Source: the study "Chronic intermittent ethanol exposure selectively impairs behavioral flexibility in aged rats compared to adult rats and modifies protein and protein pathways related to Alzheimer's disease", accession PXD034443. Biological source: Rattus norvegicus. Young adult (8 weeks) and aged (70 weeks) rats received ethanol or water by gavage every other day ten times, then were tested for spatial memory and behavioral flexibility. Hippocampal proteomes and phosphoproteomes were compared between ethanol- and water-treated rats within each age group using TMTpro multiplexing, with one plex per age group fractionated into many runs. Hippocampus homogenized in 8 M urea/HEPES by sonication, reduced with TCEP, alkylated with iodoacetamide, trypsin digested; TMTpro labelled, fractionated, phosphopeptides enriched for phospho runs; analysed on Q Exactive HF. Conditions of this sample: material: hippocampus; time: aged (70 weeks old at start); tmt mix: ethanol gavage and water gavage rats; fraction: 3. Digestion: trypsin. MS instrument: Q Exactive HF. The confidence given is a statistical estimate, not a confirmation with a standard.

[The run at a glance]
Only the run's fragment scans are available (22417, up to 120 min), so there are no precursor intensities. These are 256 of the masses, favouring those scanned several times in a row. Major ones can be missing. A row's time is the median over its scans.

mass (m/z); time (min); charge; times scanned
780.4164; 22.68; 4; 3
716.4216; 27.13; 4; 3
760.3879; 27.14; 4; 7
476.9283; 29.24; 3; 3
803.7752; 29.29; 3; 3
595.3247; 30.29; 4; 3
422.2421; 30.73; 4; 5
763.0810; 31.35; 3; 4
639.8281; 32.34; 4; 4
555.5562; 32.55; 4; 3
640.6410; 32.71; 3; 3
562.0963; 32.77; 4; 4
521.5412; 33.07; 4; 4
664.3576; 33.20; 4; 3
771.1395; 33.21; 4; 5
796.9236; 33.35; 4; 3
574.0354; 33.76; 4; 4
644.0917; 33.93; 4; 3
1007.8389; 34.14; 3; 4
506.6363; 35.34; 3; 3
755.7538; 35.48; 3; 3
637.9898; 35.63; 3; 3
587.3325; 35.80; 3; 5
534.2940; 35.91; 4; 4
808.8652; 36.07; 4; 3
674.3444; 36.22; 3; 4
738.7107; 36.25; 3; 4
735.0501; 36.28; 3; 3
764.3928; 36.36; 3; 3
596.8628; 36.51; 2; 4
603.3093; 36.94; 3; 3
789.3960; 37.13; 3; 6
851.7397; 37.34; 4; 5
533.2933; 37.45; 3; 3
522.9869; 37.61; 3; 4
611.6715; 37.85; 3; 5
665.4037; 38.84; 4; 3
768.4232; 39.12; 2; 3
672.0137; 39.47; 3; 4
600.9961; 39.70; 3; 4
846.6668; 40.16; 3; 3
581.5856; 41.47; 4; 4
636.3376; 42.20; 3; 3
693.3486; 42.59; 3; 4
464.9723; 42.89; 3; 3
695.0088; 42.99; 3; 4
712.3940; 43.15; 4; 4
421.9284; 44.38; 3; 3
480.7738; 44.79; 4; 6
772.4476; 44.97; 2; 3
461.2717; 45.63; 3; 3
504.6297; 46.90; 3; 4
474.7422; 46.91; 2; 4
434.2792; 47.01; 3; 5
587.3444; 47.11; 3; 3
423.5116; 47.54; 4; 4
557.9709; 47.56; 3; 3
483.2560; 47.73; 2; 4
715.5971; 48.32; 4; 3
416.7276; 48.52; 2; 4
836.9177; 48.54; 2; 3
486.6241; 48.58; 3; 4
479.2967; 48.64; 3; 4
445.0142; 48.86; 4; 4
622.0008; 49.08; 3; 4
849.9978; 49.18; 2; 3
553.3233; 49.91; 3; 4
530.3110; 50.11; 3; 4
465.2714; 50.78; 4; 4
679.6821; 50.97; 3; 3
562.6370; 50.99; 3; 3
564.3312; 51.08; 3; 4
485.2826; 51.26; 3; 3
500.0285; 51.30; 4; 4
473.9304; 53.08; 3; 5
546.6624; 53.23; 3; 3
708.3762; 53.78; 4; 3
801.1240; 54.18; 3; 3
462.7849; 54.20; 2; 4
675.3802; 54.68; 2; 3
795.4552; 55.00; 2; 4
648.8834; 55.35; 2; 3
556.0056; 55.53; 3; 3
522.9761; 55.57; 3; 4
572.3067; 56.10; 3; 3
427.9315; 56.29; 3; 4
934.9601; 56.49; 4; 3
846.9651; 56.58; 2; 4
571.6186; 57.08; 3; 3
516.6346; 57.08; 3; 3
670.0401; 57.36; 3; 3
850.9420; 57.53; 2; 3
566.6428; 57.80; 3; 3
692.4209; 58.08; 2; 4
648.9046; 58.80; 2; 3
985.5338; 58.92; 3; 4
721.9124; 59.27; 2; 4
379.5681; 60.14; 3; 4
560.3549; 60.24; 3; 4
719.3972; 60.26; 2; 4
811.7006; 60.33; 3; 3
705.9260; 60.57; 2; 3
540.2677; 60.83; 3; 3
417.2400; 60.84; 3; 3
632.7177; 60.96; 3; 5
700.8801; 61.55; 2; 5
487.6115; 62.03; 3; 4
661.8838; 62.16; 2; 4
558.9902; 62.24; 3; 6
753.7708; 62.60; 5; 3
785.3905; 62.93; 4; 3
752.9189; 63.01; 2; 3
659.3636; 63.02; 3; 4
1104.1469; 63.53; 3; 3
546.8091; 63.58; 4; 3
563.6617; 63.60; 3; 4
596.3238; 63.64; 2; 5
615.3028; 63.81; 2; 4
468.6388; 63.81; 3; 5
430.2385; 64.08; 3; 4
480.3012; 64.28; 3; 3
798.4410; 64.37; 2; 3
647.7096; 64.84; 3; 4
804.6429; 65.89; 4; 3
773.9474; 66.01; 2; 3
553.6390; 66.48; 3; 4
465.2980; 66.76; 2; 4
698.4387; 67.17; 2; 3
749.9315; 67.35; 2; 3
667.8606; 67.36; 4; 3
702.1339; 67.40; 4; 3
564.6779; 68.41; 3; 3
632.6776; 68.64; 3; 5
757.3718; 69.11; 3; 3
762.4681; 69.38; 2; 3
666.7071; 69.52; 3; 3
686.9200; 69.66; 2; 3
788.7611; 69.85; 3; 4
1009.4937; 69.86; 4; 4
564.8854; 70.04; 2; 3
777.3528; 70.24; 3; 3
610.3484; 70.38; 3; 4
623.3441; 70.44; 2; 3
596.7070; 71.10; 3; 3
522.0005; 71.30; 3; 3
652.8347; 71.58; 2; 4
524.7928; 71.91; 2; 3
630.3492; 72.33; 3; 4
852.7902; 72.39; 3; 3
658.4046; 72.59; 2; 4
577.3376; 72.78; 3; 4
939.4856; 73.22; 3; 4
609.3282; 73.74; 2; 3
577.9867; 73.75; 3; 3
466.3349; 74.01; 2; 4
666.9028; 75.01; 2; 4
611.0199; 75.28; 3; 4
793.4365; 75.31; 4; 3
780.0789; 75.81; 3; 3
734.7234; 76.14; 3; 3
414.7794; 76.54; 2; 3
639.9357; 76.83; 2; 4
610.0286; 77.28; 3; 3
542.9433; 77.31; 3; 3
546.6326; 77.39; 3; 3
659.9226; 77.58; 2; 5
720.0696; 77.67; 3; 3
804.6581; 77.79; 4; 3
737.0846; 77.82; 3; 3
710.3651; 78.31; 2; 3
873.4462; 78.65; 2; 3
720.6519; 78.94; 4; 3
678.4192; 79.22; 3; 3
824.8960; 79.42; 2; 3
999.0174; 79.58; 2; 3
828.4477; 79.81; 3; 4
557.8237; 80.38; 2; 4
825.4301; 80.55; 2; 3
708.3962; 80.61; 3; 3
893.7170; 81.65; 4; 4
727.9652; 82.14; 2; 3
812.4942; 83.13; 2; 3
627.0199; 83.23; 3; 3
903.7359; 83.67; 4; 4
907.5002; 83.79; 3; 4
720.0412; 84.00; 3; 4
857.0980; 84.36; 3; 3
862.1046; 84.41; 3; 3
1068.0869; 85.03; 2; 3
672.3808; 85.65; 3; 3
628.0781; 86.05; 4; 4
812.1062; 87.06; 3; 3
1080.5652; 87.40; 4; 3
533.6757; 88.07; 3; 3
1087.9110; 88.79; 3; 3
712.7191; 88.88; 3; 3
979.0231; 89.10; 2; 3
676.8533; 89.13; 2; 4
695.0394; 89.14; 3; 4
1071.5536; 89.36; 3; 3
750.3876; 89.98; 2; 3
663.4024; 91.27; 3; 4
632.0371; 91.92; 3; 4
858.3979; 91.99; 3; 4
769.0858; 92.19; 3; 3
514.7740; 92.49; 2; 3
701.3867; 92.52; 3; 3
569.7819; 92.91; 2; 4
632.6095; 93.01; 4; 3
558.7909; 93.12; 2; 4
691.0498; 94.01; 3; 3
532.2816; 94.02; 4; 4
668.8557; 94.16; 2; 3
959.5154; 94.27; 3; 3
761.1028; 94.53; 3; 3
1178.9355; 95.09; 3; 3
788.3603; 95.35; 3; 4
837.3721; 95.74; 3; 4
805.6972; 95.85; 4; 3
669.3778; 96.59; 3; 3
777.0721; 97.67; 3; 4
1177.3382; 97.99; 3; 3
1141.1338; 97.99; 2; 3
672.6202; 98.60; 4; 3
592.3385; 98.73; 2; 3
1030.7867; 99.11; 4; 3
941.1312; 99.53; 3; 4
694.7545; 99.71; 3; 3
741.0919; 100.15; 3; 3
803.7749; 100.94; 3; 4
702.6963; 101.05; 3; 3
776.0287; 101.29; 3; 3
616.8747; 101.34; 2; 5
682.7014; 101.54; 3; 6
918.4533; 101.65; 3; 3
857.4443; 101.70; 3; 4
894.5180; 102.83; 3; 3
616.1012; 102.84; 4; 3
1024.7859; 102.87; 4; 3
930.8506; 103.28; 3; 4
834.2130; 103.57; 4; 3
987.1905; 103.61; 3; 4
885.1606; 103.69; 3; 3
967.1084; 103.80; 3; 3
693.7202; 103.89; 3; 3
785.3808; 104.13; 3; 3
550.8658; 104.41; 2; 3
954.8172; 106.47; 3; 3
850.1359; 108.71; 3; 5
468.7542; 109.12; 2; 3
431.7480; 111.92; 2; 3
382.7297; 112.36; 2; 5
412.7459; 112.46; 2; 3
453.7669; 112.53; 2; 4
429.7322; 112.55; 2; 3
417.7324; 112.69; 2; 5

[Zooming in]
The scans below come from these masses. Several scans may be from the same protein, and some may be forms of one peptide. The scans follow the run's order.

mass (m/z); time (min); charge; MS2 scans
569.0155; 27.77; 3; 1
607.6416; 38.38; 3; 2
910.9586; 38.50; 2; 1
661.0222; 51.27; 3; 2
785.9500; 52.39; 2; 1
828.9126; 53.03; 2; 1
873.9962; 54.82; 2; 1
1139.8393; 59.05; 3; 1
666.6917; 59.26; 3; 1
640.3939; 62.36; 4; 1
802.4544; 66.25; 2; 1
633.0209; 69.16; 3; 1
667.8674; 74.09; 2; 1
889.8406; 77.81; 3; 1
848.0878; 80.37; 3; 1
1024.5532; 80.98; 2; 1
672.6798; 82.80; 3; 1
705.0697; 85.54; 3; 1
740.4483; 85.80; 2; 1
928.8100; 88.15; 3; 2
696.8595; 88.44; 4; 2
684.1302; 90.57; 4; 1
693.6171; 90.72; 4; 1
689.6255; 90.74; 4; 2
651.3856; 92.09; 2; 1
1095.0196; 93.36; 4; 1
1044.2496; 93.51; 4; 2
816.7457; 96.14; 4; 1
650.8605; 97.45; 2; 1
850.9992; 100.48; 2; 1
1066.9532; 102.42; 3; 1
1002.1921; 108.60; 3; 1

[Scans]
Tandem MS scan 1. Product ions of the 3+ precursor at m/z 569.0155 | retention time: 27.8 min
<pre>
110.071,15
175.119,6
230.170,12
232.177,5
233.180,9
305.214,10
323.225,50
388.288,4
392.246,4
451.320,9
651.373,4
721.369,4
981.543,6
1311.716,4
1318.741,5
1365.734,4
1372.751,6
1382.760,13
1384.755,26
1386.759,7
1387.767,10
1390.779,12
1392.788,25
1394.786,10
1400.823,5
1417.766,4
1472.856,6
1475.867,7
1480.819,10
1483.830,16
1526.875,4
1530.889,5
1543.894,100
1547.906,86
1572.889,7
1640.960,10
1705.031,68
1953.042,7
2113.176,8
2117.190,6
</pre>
Assignment: [TMTpro]-SAEETK[TMTpro]K[TMTpro], probability 0.90
Fragment matches: 305.21 is tag ion | 392.25 is b1 | 451.32 is y1 | 721.37 is b4 | 1705.03 is parent

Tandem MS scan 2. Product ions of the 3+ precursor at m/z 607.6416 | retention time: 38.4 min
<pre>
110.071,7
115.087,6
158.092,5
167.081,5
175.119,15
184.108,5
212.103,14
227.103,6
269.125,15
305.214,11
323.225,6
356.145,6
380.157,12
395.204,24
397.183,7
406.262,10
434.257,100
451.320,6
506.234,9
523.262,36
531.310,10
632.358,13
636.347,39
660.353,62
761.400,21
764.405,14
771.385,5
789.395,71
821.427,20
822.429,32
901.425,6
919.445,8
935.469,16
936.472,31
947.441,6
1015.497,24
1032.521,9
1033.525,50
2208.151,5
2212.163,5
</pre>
Assignment: [TMTpro]-EPEEPNGQIQGYR, probability 0.99
Fragment matches: 158.09 is y1-NH3 | 175.12 is y1 | 184.11 is internal-PN-CO | 212.10 is internal-PN | 227.10 is internal-PE | 269.13 is internal-PNG | 305.21 is tag ion | 356.15 is internal-PEE | 395.20 is y3 | 397.18 is internal-PNGQ | 406.26 is a1 | 434.26 is b1 | 506.23 is y4-NH3 | 523.26 is y4 | 531.31 is b2 | 632.36 is a3 | 636.35 is y5 | 660.35 is b3 | 761.40 is a4 | 764.41 is y6 | 771.39 is b4-H2O | 789.40 is b4 | 821.43 is y7 | 935.47 is y8 | 1015.50 is y9-NH3 | 1032.52 is y9

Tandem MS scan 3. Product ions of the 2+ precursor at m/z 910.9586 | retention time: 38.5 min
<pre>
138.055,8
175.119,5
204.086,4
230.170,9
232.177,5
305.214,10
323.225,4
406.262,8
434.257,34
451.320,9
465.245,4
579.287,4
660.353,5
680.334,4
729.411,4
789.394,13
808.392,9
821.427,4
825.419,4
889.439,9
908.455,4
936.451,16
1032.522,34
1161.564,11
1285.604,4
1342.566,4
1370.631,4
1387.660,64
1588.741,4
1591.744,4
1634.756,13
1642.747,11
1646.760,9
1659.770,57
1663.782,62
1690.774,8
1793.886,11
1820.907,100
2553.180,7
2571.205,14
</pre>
The same neutral mass as scan 2, in a different charge state and at about the same time. Recurring here: that scan's b1, b3, b4, y1, y7 and y9.
Assignment: [TMTpro]-EPEEPNGQIQGYR, probability 0.90
Fragment matches: 175.12 is y1 | 305.21 is tag ion | 406.26 is a1 | 434.26 is b1 | 660.35 is b3 | 789.39 is b4 | 821.43 is y7 | 1032.52 is y9 | 1161.56 is y10 | 1370.63 is y12-NH3 | 1387.66 is y12 | 1820.91 is parent

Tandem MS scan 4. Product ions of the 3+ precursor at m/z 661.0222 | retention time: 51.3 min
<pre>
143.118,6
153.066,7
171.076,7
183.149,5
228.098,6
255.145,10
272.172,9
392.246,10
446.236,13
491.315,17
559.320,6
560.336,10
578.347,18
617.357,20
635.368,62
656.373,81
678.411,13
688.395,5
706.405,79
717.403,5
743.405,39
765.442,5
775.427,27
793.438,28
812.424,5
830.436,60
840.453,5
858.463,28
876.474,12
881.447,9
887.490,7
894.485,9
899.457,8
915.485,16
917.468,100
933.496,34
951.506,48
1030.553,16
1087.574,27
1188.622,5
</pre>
Assignment: [TMTpro]-SVSGASTGLSSSPLSSPR, probability 0.99
Fragment matches: 255.15 is y2-NH3 | 272.17 is y2 | 392.25 is b1 | 446.24 is y4 | 491.32 is b2 | 559.32 is y5 | 560.34 is b3-H2O | 578.35 is b3 | 617.36 is b4-H2O | 635.37 is b4 | 656.37 is y6 | 678.41 is a5 | 688.40 is b5-H2O | 706.41 is b5 | 743.41 is y7 | 765.44 is a6 | 775.43 is b6-H2O | 793.44 is b6 | 812.42 is y8-H2O | 830.44 is y8 | 876.47 is b7-H2O | 894.49 is b7 | 899.46 is y9-H2O | 917.47 is y9 | 933.50 is b8-H2O | 951.51 is b8 | 1030.55 is y10 | 1087.57 is y11 | 1188.62 is y12

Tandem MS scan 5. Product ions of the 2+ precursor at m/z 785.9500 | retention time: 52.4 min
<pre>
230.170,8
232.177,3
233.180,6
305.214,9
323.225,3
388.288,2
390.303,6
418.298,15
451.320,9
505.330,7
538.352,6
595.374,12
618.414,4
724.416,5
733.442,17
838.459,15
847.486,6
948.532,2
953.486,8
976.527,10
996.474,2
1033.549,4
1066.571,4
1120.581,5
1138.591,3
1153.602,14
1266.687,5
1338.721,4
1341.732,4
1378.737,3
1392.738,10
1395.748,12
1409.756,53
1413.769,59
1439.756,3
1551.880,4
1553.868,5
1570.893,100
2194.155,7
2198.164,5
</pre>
Assignment: [TMTpro]-LSLDNEGSK[TMTpro], probability 0.99
Fragment matches: 305.21 is tag ion | 390.30 is a1 | 418.30 is b1 | 451.32 is y1 | 505.33 is b2 | 538.35 is y2 | 595.37 is y3 | 618.41 is b3 | 724.42 is y4 | 733.44 is b4 | 838.46 is y5 | 847.49 is b5 | 948.53 is a6 | 953.49 is y6 | 976.53 is b6 | 1033.55 is b7 | 1066.57 is y7 | 1120.58 is b8 | 1153.60 is y8 | 1570.89 is parent

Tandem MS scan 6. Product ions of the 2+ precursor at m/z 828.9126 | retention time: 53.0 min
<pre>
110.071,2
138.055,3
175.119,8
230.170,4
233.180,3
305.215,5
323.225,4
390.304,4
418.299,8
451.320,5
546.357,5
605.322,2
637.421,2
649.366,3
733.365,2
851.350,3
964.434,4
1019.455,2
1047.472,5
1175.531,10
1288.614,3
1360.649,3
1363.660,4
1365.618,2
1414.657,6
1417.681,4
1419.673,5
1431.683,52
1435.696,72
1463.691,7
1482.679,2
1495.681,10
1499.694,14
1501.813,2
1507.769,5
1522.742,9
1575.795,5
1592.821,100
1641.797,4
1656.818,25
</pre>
Assignment: [TMTpro]-LQM[Oxidation]LNC[Carbamidomethyl]C[Carbamidomethyl]IER, probability 0.90
Fragment matches: 175.12 is y1 | 305.22 is tag ion | 390.30 is a1 | 418.30 is b1 | 546.36 is b2 | 851.35 is y6 | 964.43 is y7 | 1047.47 is y8-CH4SO | 1175.53 is y9-CH4SO | 1656.82 is parent

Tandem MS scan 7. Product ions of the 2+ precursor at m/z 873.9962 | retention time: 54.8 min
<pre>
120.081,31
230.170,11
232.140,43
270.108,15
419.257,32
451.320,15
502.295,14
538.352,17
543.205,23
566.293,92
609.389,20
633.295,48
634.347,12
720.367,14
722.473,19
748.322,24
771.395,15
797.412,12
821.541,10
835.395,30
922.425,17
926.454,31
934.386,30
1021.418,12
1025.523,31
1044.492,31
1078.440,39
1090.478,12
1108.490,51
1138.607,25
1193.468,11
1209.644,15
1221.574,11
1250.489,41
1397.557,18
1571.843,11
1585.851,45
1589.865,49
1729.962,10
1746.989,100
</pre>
Assignment: [TMTpro]-NTNYEVLASK[TMTpro], probability 0.99
Fragment matches: 419.26 is b1 | 451.32 is y1 | 502.30 is b2-H2O | 538.35 is y2 | 609.39 is y3 | 634.35 is b3 | 722.47 is y4 | 797.41 is b4 | 821.54 is y5 | 926.45 is b5 | 1025.52 is b6 | 1138.61 is b7 | 1209.64 is b8 | 1746.99 is parent

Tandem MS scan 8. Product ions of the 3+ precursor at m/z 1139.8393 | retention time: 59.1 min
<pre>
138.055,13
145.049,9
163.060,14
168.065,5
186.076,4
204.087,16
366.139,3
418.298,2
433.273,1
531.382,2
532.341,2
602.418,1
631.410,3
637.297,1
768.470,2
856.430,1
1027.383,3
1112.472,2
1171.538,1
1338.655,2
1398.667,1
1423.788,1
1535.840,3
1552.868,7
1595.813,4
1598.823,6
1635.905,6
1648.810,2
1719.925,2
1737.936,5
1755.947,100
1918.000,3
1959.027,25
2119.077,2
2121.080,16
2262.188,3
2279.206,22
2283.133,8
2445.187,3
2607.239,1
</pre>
Assignment: [TMTpro]-LIASN[Glycan:HexNAc2Hex9]ITETMR, probability 0.90
Fragment matches: 138.06 is HexNAc fragment oxonium | 168.07 is HexNAc-2H2O oxonium | 186.08 is HexNAc-H2O oxonium | 204.09 is HexNAc oxonium | 366.14 is HexHexNAc oxonium | 418.30 is b1 | 531.38 is b2 | 602.42 is b3 | 637.30 is y5 | 1552.87 is Y0 | 1755.95 is Y1 | 1959.03 is Y2 | 2121.08 is Y3 | 2283.13 is Y4 | 2445.19 is Y5

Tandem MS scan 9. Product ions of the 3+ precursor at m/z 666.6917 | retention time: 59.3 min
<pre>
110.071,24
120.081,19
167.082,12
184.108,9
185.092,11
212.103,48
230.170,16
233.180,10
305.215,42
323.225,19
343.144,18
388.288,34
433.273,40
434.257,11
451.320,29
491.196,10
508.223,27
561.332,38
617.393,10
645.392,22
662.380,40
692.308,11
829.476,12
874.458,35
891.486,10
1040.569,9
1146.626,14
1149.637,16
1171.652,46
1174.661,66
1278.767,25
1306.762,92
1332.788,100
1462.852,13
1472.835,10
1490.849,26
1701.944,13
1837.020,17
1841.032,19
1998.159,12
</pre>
Assignment: [TMTpro]-QQTPDK[TMTpro]PSPNMF, probability 0.99
Fragment matches: 120.08 is imm F | 305.22 is tag ion | 343.14 is internal-PNM | 433.27 is b1 | 491.20 is y4-NH3 | 508.22 is y4 | 561.33 is b2 | 617.39 is internal-K[TMTpro]PS | 645.39 is internal-PDK[TMTpro] | 662.38 is b3 | 692.31 is y6 | 829.48 is internal-PDK[TMTpro]PS | 874.46 is b5 | 1278.77 is a6 | 1306.76 is b6 | 1462.85 is a8 | 1472.84 is b8-H2O | 1490.85 is b8 | 1701.94 is b10

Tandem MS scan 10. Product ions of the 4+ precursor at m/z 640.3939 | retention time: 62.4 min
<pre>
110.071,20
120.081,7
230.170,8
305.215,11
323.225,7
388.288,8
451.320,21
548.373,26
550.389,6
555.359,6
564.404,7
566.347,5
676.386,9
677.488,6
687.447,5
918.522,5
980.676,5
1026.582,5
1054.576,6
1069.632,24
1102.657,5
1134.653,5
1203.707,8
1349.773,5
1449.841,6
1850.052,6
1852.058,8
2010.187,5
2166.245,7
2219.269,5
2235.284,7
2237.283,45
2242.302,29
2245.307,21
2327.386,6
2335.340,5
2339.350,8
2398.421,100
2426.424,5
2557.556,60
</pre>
Assignment: [TMTpro]-K[TMTpro]SMFTFVEK[TMTpro]PK[TMTpro], probability 0.99
Fragment matches: 120.08 is imm F | 305.22 is tag ion | 451.32 is y1 | 548.37 is y2 | 555.36 is y4 2+ | 980.68 is y3 | 1102.66 is b4 | 1203.71 is b5 | 1449.84 is b7

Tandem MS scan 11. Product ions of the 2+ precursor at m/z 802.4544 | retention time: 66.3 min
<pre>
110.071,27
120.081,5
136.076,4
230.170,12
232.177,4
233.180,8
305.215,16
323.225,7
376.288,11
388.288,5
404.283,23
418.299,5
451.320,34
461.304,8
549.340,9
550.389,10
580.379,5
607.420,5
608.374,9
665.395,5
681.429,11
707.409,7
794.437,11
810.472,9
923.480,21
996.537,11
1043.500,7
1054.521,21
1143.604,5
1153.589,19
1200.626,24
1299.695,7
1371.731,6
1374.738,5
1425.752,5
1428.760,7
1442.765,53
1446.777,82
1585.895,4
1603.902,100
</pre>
Assignment: [TMTpro]-VGFGEEMVK[TMTpro], probability 0.99
Fragment matches: 120.08 is imm F | 305.22 is tag ion | 376.29 is a1 | 404.28 is b1 | 451.32 is y1 | 461.30 is b2 | 550.39 is y2 | 580.38 is a3 | 608.37 is b3 | 665.40 is b4 | 681.43 is y3 | 794.44 is b5 | 810.47 is y4 | 923.48 is b6 | 996.54 is y6 | 1054.52 is b7 | 1143.60 is y7 | 1153.59 is b8 | 1200.63 is y8 | 1603.90 is parent

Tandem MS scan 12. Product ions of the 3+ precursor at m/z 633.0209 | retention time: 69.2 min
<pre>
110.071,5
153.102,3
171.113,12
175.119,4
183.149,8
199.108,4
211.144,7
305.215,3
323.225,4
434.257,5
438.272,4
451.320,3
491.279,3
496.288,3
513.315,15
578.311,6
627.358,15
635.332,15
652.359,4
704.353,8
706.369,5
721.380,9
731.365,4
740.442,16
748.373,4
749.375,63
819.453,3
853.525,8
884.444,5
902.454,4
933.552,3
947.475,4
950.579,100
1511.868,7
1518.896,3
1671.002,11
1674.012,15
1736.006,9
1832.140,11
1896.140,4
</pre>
Assignment: [TMTpro]-EGSGNPTPLINPLAGR, probability 0.99
Fragment matches: 171.11 is internal-PT-CO | 175.12 is y1 | 183.15 is internal-PL-CO | 199.11 is internal-PT | 211.14 is internal-PL | 305.22 is tag ion | 434.26 is b1 | 438.27 is internal-PLIN | 491.28 is b2 | 496.29 is y5-NH3 | 513.32 is y5 | 578.31 is b3 | 627.36 is y6 | 635.33 is b4 | 721.38 is a5 | 731.37 is b5-H2O | 740.44 is y7 | 749.38 is b5 | 853.53 is y8 | 933.55 is y9-NH3 | 947.48 is b7 | 950.58 is y9

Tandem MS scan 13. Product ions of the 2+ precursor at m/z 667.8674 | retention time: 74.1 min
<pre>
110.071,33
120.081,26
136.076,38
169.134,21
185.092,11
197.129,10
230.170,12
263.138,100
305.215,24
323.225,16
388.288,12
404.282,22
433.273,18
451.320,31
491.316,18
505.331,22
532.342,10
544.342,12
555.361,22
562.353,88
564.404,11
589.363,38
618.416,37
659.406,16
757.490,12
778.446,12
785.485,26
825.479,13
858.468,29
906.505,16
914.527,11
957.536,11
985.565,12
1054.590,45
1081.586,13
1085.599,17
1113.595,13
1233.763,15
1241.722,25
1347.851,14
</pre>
Assignment: [TMTpro]-VSAPPSAASPF, probability 0.99
Fragment matches: 120.08 is imm F | 263.14 is y2 | 305.22 is tag ion | 404.28 is b1 | 491.32 is b2 | 544.34 is b3-H2O | 562.35 is b3 | 659.41 is b4 | 825.48 is b6-H2O | 914.53 is b7 | 985.57 is b8 | 1054.59 is b9-H2O

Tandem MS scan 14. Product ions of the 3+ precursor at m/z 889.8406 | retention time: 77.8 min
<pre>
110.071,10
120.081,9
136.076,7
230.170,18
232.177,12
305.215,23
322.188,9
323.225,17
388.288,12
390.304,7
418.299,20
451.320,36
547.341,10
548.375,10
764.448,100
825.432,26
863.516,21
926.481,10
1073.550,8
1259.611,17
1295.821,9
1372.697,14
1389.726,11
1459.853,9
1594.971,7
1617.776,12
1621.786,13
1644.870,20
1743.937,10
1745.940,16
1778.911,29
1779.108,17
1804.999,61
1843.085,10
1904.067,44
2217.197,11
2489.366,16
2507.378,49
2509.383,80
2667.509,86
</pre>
Assignment: [TMTpro]-IEYDTFGELK[TMTpro]VPTDK[TMTpro], probability 0.99
Fragment matches: 120.08 is imm F | 136.08 is imm Y | 305.22 is tag ion | 390.30 is a1 | 418.30 is b1 | 451.32 is y1 | 547.34 is b2 | 764.45 is y4 | 825.43 is b4 | 863.52 is y5 | 926.48 is b5 | 1073.55 is b6 | 1259.61 is b8 | 1295.82 is y6 | 1372.70 is b9 | 1594.97 is y9 | 1805.00 is b10 | 1843.09 is y11 | 1904.07 is b11 | 2217.20 is b14 | 2667.51 is parent

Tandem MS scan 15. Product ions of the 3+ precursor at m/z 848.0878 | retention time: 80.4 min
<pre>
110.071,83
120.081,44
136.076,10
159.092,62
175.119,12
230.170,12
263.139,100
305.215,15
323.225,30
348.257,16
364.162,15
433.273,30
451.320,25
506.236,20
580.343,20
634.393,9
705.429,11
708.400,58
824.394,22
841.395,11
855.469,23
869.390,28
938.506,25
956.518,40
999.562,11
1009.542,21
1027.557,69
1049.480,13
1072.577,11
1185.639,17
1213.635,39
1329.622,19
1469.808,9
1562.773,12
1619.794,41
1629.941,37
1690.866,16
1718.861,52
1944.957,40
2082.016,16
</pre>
Assignment: [TMTpro]-QFQFTAWPDHGVPEHPTPF, probability 0.99
Fragment matches: 110.07 is imm H | 120.08 is imm F | 159.09 is imm W | 263.14 is y2 | 305.22 is tag ion | 364.16 is internal-PEH | 433.27 is b1 | 506.24 is internal-FTAW | 580.34 is b2 | 708.40 is b3 | 824.39 is y7 | 855.47 is b4 | 938.51 is b5-H2O | 956.52 is b5 | 999.56 is a6 | 1009.54 is b6-H2O | 1027.56 is b6 | 1185.64 is a7 | 1213.64 is b7 | 1329.62 is y12 | 1562.77 is b10 | 1619.79 is b11 | 1690.87 is a12 | 1718.86 is b12 | 1944.96 is b14 | 2082.02 is b15

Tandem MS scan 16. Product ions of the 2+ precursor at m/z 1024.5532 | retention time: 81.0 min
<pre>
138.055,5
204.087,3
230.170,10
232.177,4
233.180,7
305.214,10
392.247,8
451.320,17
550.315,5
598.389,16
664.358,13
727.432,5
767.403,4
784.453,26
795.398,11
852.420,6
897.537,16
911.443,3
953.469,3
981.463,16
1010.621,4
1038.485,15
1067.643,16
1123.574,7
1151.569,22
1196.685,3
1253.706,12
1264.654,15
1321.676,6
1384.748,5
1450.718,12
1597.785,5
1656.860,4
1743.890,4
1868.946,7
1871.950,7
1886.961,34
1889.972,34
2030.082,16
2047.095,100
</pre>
Assignment: [TMTpro]-SGTNMGEGLLGEFK[TMTpro], probability 0.99
Fragment matches: 305.21 is tag ion | 392.25 is b1 | 451.32 is y1 | 550.32 is b3 | 598.39 is y2 | 664.36 is b4 | 727.43 is y3 | 767.40 is a5 | 784.45 is y4 | 795.40 is b5 | 852.42 is b6 | 897.54 is y5 | 953.47 is a7 | 981.46 is b7 | 1010.62 is y6 | 1038.49 is b8 | 1067.64 is y7 | 1123.57 is a9 | 1151.57 is b9 | 1196.69 is y8 | 1253.71 is y9 | 1264.65 is b10 | 1321.68 is b11 | 1384.75 is y10 | 1450.72 is b12 | 1597.79 is b13 | 1656.86 is y13

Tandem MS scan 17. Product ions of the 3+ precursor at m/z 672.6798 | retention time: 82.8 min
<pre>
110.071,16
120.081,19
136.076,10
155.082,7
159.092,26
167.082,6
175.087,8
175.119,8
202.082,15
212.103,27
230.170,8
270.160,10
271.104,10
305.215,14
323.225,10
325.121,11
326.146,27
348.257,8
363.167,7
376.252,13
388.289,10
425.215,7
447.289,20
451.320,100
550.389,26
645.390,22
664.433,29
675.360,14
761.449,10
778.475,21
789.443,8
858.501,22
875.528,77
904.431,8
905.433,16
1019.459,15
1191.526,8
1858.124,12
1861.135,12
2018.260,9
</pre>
Assignment: no peptide assigned

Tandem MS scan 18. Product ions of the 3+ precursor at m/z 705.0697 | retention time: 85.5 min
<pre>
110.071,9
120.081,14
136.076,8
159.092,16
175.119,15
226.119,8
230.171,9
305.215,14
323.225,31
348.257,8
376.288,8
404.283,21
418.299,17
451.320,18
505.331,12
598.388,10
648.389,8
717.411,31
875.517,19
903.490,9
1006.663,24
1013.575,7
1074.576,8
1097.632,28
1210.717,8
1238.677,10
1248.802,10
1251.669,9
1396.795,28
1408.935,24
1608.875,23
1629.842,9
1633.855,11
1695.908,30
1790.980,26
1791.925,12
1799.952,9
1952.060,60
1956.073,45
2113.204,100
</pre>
Assignment: [TMTpro]-GALTLDPGAGEAVLGAQLR, probability 0.60
Fragment matches: 175.12 is y1 | 305.22 is tag ion | 875.52 is b6 | 1013.58 is y10 | 1238.68 is y13 | 1608.88 is b15-H2O | 2113.20 is parent

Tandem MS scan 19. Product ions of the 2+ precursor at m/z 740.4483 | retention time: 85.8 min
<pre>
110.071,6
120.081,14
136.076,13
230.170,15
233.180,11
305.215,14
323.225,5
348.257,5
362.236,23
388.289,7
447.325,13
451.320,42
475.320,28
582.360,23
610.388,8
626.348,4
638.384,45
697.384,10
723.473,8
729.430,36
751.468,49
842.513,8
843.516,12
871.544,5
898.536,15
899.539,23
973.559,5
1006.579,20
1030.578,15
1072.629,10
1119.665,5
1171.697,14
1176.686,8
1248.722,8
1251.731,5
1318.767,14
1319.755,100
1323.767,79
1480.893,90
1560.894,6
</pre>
Assignment: [TMTpro]-GIYLFMK[TMTpro], probability 0.99
Fragment matches: 120.08 is imm F | 136.08 is imm Y | 305.22 is tag ion | 362.24 is b1 | 447.33 is a2 | 451.32 is y1 | 475.32 is b2 | 582.36 is y2 | 610.39 is a3 | 638.38 is b3 | 723.47 is a4 | 729.43 is y3 | 751.47 is b4 | 842.51 is y4 | 898.54 is b5

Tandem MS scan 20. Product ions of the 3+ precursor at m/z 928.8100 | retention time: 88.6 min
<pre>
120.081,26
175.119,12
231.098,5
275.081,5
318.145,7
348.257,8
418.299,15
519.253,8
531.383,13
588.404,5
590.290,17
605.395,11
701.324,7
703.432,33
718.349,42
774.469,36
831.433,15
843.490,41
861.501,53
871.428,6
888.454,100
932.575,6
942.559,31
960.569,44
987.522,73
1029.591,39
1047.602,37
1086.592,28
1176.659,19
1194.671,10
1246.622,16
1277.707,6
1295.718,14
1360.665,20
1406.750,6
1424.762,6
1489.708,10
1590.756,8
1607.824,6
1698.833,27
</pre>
Assignment: [TMTpro]-LLGDASVSFTENC[Carbamidomethyl]VVGIQANTER, probability 0.99
Fragment matches: 120.08 is imm F | 175.12 is y1 | 231.10 is internal-TE | 275.08 is internal-NC[Carbamidomethyl] | 418.30 is b1 | 519.25 is y4 | 531.38 is b2 | 588.40 is b3 | 590.29 is y5 | 701.32 is y6-NH3 | 703.43 is b4 | 718.35 is y6 | 774.47 is b5 | 831.43 is y7 | 843.49 is b6-H2O | 861.50 is b6 | 871.43 is y8-NH3 | 888.45 is y8 | 932.58 is a7 | 942.56 is b7-H2O | 960.57 is b7 | 987.52 is y9 | 1029.59 is b8-H2O | 1047.60 is b8 | 1086.59 is y10 | 1176.66 is b9-H2O | 1194.67 is b9 | 1246.62 is y11 | 1277.71 is b10-H2O | 1295.72 is b10 | 1360.67 is y12 | 1406.75 is b11-H2O | 1424.76 is b11 | 1489.71 is y13 | 1590.76 is y14 | 1698.83 is b13

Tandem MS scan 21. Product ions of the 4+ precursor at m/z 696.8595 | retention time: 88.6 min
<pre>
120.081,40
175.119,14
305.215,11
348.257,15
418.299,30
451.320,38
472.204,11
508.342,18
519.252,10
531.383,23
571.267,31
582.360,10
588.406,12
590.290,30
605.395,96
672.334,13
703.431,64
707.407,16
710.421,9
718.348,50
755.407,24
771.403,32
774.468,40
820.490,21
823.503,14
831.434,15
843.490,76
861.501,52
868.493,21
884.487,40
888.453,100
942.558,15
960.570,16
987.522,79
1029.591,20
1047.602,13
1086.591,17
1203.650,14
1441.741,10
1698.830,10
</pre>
Same neutral mass as scan 20, in a different charge state and at about the same time. The peaks in common include that scan's y1, y4, y5, y6, y7, y8, y9 and y10.
Assignment: [TMTpro]-LLGDASVSFTENC[Carbamidomethyl]VVGIQANTER, probability 0.99
Fragment matches: 120.08 is imm F | 175.12 is y1 | 305.22 is tag ion | 418.30 is b1 | 519.25 is y4 | 531.38 is b2 | 588.41 is b3 | 590.29 is y5 | 703.43 is b4 | 718.35 is y6 | 774.47 is b5 | 831.43 is y7 | 843.49 is b6-H2O | 861.50 is b6 | 888.45 is y8 | 942.56 is b7-H2O | 960.57 is b7 | 987.52 is y9 | 1029.59 is b8-H2O | 1047.60 is b8 | 1086.59 is y10 | 1698.83 is b13

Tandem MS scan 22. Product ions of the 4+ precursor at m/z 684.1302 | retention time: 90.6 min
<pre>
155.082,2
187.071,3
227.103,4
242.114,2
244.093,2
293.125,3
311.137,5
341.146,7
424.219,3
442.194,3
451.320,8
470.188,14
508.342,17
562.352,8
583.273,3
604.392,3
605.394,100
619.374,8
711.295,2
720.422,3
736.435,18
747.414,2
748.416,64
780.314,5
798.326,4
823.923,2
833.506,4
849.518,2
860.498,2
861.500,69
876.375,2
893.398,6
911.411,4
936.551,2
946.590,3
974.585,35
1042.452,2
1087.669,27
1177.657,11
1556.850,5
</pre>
Assignment: [TMTpro]-SGLGELILPENEPGSSIMPGK[TMTpro], probability 0.99
Fragment matches: 155.08 is internal-PG | 187.07 is internal-GE | 227.10 is internal-PE | 242.11 is internal-PGS | 244.09 is internal-EN | 341.15 is internal-PEN | 451.32 is y1 | 470.19 is internal-PENE | 508.34 is y2 | 562.35 is b3 | 605.39 is y3 | 619.37 is b4 | 720.42 is a5 | 736.44 is y4 | 748.42 is b5 | 823.92 is y13 2+ | 833.51 is a6 | 849.52 is y5 | 861.50 is b6 | 936.55 is y6 | 946.59 is a7 | 974.59 is b7 | 1087.67 is b8 | 1177.66 is y9 | 1556.85 is b12

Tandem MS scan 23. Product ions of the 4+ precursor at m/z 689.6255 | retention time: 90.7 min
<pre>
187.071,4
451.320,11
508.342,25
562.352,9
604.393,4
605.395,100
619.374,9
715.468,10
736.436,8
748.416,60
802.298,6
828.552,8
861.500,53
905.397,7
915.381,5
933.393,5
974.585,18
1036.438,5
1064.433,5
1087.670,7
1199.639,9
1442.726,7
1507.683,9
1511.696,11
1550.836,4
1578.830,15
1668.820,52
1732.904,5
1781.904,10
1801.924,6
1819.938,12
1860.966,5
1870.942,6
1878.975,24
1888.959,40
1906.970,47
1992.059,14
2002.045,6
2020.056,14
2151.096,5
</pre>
Against scan 22, this peptide measures about 21.98 Da heavier. Shared peaks include scan 22's b5, b6, b7, b8, y1, y2, y3 and y4. Moved by the same mass: scan 22's b12 to 1578.83.
Assignment: [TMTpro]-SGLGELILPENEPGSSIMPGK[TMTpro] plus a sodium ion in place of a proton (+21.982 Da), site not determined, probability 0.90
Fragment matches: 187.07 is internal-GE | 451.32 is y1 | 508.34 is y2 | 562.35 is b3 | 605.40 is y3 | 619.37 is b4 | 736.44 is y4 | 748.42 is b5 | 861.50 is b6 | 974.59 is b7 | 1087.67 is b8 | 1550.84 is a12 | 1578.83 is b12 | 1668.82 is y13 | 1732.90 is b14 | 1781.90 is y14 | 1801.92 is b15-H2O | 1819.94 is b15 | 1878.98 is a16 | 1888.96 is b16-H2O | 1906.97 is b16 | 1992.06 is a17 | 2002.05 is b17-H2O | 2020.06 is b17 | 2151.10 is b18

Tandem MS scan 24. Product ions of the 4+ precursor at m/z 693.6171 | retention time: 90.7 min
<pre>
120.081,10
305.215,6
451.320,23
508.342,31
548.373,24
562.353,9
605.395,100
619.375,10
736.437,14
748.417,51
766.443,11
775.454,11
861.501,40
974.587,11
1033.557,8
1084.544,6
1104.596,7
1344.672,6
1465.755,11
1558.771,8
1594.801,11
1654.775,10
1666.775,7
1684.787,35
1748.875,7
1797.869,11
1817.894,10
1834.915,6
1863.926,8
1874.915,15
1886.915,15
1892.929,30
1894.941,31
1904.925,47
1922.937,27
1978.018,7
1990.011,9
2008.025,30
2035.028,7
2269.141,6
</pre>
Compared with scan 22, the neutral mass is about 37.95 Da heavier. The peaks in common include scan 22's b4, b5, b6, b7, y1, y2, y3 and y4. Shifted by that mass: that scan's b12 to 1594.80.
Assignment: [TMTpro]-SGLGELILPENEPGSSIMPGK[TMTpro] and a calcium ion in place of two protons (+37.947 Da), position not fixed by the fragments, probability 0.90
Fragment matches: 305.22 is tag ion | 451.32 is y1 | 508.34 is y2 | 562.35 is b3 | 605.40 is y3 | 619.38 is b4 | 736.44 is y4 | 748.42 is b5 | 861.50 is b6 | 974.59 is b7 | 1594.80 is b12 | 1666.78 is y13-H2O | 1684.79 is y13 | 1748.88 is b14 | 1797.87 is y14 | 1817.89 is b15-H2O | 1892.93 is y15-H2O | 1894.94 is a16 | 1904.93 is b16-H2O | 1922.94 is b16

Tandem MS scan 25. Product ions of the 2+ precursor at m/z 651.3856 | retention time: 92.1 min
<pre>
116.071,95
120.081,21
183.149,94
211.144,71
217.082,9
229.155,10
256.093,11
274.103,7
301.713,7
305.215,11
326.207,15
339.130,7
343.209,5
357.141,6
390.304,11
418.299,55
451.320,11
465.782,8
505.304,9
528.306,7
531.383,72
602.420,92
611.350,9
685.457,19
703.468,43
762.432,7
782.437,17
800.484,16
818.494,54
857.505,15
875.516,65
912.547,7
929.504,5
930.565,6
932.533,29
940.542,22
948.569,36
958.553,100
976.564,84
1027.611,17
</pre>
Assignment: [TMTpro]-LLATN[Deamidated]GTPLP, probability 0.99
Fragment matches: 116.07 is y1 | 211.14 is y2-H2O | 217.08 is internal-TN[Deamidated] | 229.16 is y2 | 256.09 is internal-TN[Deamidated]G-H2O | 274.10 is internal-TN[Deamidated]G | 305.22 is tag ion | 326.21 is y3 | 390.30 is a1 | 418.30 is b1 | 531.38 is b2 | 602.42 is b3 | 685.46 is b4-H2O | 703.47 is b4 | 800.48 is b5-H2O | 818.49 is b5 | 857.51 is b6-H2O | 875.52 is b6 | 948.57 is a7 | 958.55 is b7-H2O | 976.56 is b7

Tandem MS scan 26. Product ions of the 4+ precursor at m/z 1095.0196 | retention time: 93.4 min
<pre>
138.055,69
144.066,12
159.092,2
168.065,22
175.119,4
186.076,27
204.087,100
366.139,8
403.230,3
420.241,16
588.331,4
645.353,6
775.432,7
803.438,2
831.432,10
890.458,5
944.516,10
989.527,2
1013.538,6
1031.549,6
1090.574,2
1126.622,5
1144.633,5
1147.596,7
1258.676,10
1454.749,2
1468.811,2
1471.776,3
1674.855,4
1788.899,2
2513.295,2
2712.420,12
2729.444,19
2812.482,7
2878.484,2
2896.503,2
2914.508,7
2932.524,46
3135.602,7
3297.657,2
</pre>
Assignment: [TMTpro]-DPAGWLSINPIN[Glycan:HexNAc5Hex3Fuc1]GTVDTTAVLDR, probability 0.90
Fragment matches: 138.06 is HexNAc fragment oxonium | 144.07 is HexNAc fragment oxonium | 159.09 is imm W | 168.07 is HexNAc-2H2O oxonium | 175.12 is y1 | 186.08 is HexNAc-H2O oxonium | 204.09 is HexNAc oxonium | 366.14 is HexHexNAc oxonium | 403.23 is y3 | 420.24 is b1 | 588.33 is b3 | 645.35 is b4 | 775.43 is y7 | 803.44 is a5 | 831.43 is b5 | 890.46 is y8 | 944.52 is b6 | 989.53 is y9 | 1013.54 is b7-H2O | 1031.55 is b7 | 1090.57 is y10 | 1126.62 is b8-H2O | 1144.63 is b8 | 1147.60 is y11 | 1258.68 is b9 | 1454.75 is y14-NH3 | 1468.81 is b11 | 1471.78 is y14 | 2729.44 is Y0 | 2932.52 is Y1 | 3135.60 is Y2 | 3297.66 is Y3

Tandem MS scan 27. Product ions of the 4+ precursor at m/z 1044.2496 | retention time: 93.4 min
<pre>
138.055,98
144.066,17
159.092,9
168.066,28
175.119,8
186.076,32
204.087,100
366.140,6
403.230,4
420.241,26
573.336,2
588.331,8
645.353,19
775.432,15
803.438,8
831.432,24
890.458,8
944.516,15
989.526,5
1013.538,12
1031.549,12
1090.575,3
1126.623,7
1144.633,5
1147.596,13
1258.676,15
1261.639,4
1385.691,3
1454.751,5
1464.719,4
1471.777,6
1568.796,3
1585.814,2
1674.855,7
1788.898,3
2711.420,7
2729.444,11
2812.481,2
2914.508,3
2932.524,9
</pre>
Assignment: [TMTpro]-DPAGWLSINPINGTVDTTAVLDR, glycosylated (about 1445 Da of glycan, composition uncertain), probability 0.90
Fragment matches: 138.06 is HexNAc fragment oxonium | 144.07 is HexNAc fragment oxonium | 159.09 is imm W | 168.07 is HexNAc-2H2O oxonium | 175.12 is y1 | 186.08 is HexNAc-H2O oxonium | 204.09 is HexNAc oxonium | 366.14 is HexHexNAc oxonium | 403.23 is y3 | 420.24 is b1 | 573.34 is y5 | 588.33 is b3 | 645.35 is b4 | 775.43 is y7 | 803.44 is a5 | 831.43 is b5 | 890.46 is y8 | 944.52 is b6 | 989.53 is y9 | 1013.54 is b7-H2O | 1031.55 is b7 | 1090.58 is y10 | 1126.62 is b8-H2O | 1144.63 is b8 | 1147.60 is y11 | 1258.68 is b9 | 1261.64 is y12 | 1454.75 is y14-NH3 | 1471.78 is y14 | 1568.80 is y15-NH3 | 1585.81 is y15 | 2729.44 is Y0 | 2932.52 is Y1

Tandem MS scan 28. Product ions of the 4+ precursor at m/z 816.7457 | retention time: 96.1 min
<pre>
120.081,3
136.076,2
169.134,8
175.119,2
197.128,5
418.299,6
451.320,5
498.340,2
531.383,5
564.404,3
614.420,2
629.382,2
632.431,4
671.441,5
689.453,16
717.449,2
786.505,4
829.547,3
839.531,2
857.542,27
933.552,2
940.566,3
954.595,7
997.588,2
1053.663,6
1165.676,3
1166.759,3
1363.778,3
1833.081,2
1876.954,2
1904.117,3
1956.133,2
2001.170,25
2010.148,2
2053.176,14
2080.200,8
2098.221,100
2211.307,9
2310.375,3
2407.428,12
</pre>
Assignment: [TMTpro]-IITGPAPVLPPAALR[Dimethyl]TPTPAGPTIMPLIR, probability 0.85
Fragment matches: 169.13 is internal-PV-CO | 175.12 is y1 | 197.13 is internal-PV | 418.30 is b1 | 498.34 is y4 | 531.38 is b2 | 614.42 is b3-H2O | 629.38 is y5 | 632.43 is b3 | 671.44 is b4-H2O | 689.45 is b4 | 786.51 is b5 | 829.55 is a6 | 839.53 is b6-H2O | 857.54 is b6 | 940.57 is y8 | 954.60 is b7 | 997.59 is y9 | 1053.66 is b8 | 1165.68 is y11 | 1363.78 is y13 | 1833.08 is y17 | 1904.12 is y18 | 2001.17 is y19 | 2080.20 is y20-H2O | 2098.22 is y20 | 2211.31 is y21 | 2310.38 is y22 | 2407.43 is y23

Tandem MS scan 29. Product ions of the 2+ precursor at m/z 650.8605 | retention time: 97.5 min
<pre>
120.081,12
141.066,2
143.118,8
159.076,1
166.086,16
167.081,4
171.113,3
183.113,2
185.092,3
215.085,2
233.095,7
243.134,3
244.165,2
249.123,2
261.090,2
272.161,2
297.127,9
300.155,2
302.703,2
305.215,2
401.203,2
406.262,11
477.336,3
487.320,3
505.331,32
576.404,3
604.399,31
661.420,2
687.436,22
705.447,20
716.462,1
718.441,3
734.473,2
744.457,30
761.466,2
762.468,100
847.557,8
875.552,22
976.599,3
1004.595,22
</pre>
Assignment: no peptide assigned

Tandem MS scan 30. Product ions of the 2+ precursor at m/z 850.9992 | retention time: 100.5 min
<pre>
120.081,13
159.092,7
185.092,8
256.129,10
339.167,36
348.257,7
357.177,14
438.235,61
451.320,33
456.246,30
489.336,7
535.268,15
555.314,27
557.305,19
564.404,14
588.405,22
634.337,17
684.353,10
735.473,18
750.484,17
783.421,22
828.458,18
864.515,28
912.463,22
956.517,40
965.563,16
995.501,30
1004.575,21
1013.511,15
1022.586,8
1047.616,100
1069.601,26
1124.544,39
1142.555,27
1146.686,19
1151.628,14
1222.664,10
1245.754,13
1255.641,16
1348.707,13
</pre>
Assignment: [Acetyl]-AAATVVVPAEWIK[TMTpro], probability 0.99
Fragment matches: 159.09 is imm W | 185.09 is b2 | 256.13 is b3 | 339.17 is b4-H2O | 357.18 is b4 | 438.24 is b5-H2O | 451.32 is y1 | 456.25 is b5 | 555.31 is b6 | 564.40 is y2 | 750.48 is y3 | 1047.62 is y6 | 1146.69 is y7 | 1245.75 is y8

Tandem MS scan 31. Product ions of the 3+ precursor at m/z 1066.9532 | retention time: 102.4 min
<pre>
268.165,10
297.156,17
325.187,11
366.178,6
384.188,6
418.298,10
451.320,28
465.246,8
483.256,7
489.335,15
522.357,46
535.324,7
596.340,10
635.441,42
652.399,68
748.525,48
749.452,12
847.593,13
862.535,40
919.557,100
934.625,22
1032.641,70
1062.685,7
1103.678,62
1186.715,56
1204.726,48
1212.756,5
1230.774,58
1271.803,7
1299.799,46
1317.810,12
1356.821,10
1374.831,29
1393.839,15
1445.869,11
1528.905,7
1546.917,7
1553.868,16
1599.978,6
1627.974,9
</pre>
Assignment: [TMTpro]-IAYPLGLATLGATVC[Carbamidomethyl]YPAQSVIIAK[TMTpro], probability 0.99
Fragment matches: 268.17 is internal-PLG | 297.16 is internal-PAQ | 384.19 is internal-PAQS | 418.30 is b1 | 451.32 is y1 | 483.26 is internal-PAQSV | 489.34 is b2 | 522.36 is y2 | 596.34 is internal-PAQSVI | 635.44 is y3 | 652.40 is b3 | 748.53 is y4 | 749.45 is b4 | 847.59 is y5 | 862.54 is b5 | 919.56 is b6 | 934.63 is y6 | 1032.64 is b7 | 1062.69 is y7 | 1103.68 is b8 | 1186.72 is b9-H2O | 1204.73 is b9 | 1212.76 is y9-H2O | 1230.77 is y9 | 1299.80 is b10-H2O | 1317.81 is b10 | 1356.82 is b11-H2O | 1374.83 is b11 | 1393.84 is y10 | 1445.87 is b12 | 1528.91 is b13-H2O | 1546.92 is b13 | 1553.87 is y11 | 1627.97 is b14-H2O

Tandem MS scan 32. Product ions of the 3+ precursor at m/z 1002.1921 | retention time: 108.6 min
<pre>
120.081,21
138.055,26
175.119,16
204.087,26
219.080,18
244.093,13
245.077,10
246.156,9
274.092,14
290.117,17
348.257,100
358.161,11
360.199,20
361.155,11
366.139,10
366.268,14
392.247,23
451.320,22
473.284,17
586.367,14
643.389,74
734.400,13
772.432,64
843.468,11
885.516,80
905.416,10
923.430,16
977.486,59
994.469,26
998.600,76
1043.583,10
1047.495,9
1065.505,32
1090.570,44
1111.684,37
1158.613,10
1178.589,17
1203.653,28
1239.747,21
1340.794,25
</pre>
Assignment: unassigned

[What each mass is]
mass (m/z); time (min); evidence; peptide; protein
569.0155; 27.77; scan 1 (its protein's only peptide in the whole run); [TMTpro]-SAEETK[TMTpro]K[TMTpro]; Hp1bp3 (rests on one peptide)
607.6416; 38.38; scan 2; [TMTpro]-EPEEPNGQIQGYR; Ptprd
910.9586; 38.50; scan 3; [TMTpro]-EPEEPNGQIQGYR; Ptprd
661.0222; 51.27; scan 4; [TMTpro]-SVSGASTGLSSSPLSSPR; Brsk1
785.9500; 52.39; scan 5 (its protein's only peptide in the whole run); [TMTpro]-LSLDNEGSK[TMTpro]; Lrrc8b (rests on one peptide)
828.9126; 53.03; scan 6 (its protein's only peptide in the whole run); [TMTpro]-LQM[Oxidation]LNC[Carbamidomethyl]C[Carbamidomethyl]IER; Rab3gap1 (rests on one peptide)
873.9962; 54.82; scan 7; [TMTpro]-NTNYEVLASK[TMTpro]; Dgke
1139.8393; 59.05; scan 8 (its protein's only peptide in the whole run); [TMTpro]-LIASN[Glycan:HexNAc2Hex9]ITETMR; Npc1 (rests on one peptide)
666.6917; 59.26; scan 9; [TMTpro]-QQTPDK[TMTpro]PSPNMF; Cdh13
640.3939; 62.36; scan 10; [TMTpro]-K[TMTpro]SMFTFVEK[TMTpro]PK[TMTpro]; Synpo
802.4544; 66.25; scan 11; [TMTpro]-VGFGEEMVK[TMTpro]; Ptprd
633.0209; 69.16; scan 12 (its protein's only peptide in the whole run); [TMTpro]-EGSGNPTPLINPLAGR; Cnot2 (rests on one peptide)
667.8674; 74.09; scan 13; [TMTpro]-VSAPPSAASPF; Synpo
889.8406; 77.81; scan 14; [TMTpro]-IEYDTFGELK[TMTpro]VPTDK[TMTpro]; Fh
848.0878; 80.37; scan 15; [TMTpro]-QFQFTAWPDHGVPEHPTPF; Ptprd
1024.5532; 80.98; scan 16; [TMTpro]-SGTNMGEGLLGEFK[TMTpro]; Dgke
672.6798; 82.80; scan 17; unknown; -
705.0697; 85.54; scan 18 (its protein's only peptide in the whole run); [TMTpro]-GALTLDPGAGEAVLGAQLR (uncertain); Grin2d, if the peptide is right (rests on one peptide)
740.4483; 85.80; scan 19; [TMTpro]-GIYLFMK[TMTpro]; Apool
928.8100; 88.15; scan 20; [TMTpro]-LLGDASVSFTENC[Carbamidomethyl]VVGIQANTER; Fh
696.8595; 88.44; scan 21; [TMTpro]-LLGDASVSFTENC[Carbamidomethyl]VVGIQANTER; Fh
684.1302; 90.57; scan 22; [TMTpro]-SGLGELILPENEPGSSIMPGK[TMTpro]; Fh
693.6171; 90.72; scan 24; [TMTpro]-SGLGELILPENEPGSSIMPGK[TMTpro] and a calcium ion in place of two protons (+37.947 Da), position not fixed by the fragments; Fh
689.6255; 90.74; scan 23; [TMTpro]-SGLGELILPENEPGSSIMPGK[TMTpro] with a sodium ion in place of a proton (+21.982 Da) (unlocalised); Fh
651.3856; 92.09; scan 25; [TMTpro]-LLATN[Deamidated]GTPLP; Brsk1
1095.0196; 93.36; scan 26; [TMTpro]-DPAGWLSINPIN[Glycan:HexNAc5Hex3Fuc1]GTVDTTAVLDR; Cdh13
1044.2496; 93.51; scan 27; [TMTpro]-DPAGWLSINPINGTVDTTAVLDR, glycosylated (about 1445 Da of glycan, composition uncertain); Cdh13
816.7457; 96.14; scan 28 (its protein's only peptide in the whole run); [TMTpro]-IITGPAPVLPPAALR[Dimethyl]TPTPAGPTIMPLIR; Qki (rests on one peptide)
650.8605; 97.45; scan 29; unknown; -
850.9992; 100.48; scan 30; [Acetyl]-AAATVVVPAEWIK[TMTpro]; Thoc2
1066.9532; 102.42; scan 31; [TMTpro]-IAYPLGLATLGATVC[Carbamidomethyl]YPAQSVIIAK[TMTpro]; Apool
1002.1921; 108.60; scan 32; unknown; -

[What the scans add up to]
- Scans 2, 3, 11 and 15: 3 peptides of protein-tyrosine-phosphatase (Ptprd, A0ABK0LD14). These scans cover residues 443-455, 904-912 and 1530-1548 of its 1929 residues.
- Scans 4 and 25: 2 peptides of Serine/threonine-protein kinase BRSK1 (Brsk1, B2DD29). These scans cover residues 432-449 and 769-778 of its 778 residues.
- Scans 7 and 16: 2 peptides of Diacylglycerol kinase (Dgke, A0A096UWG9). These scans cover residues 201-210 and 226-239 of its 567 residues.
- Scans 9, 26 and 27: 2 peptides of Cadherin-13 (Cdh13, F1M7X3). These scans cover residues 318-329 and 549-571 of its 744 residues.
- Scans 10 and 13: 2 peptides of Synaptopodin (Synpo, Q9Z327). These scans cover residues 393-403 and 611-621 of its 931 residues.
- Scans 14, 20, 21, 22, 23 and 24: 3 peptides of Fumarate hydratase, mitochondrial (Fh, P14408). These scans cover residues 49-63, 348-368 and 419-441 of its 507 residues.
- Scans 19 and 31: 2 peptides of MICOS complex subunit (Apool, A6IV95). These scans cover residues 81-87 and 138-162 of its 265 residues.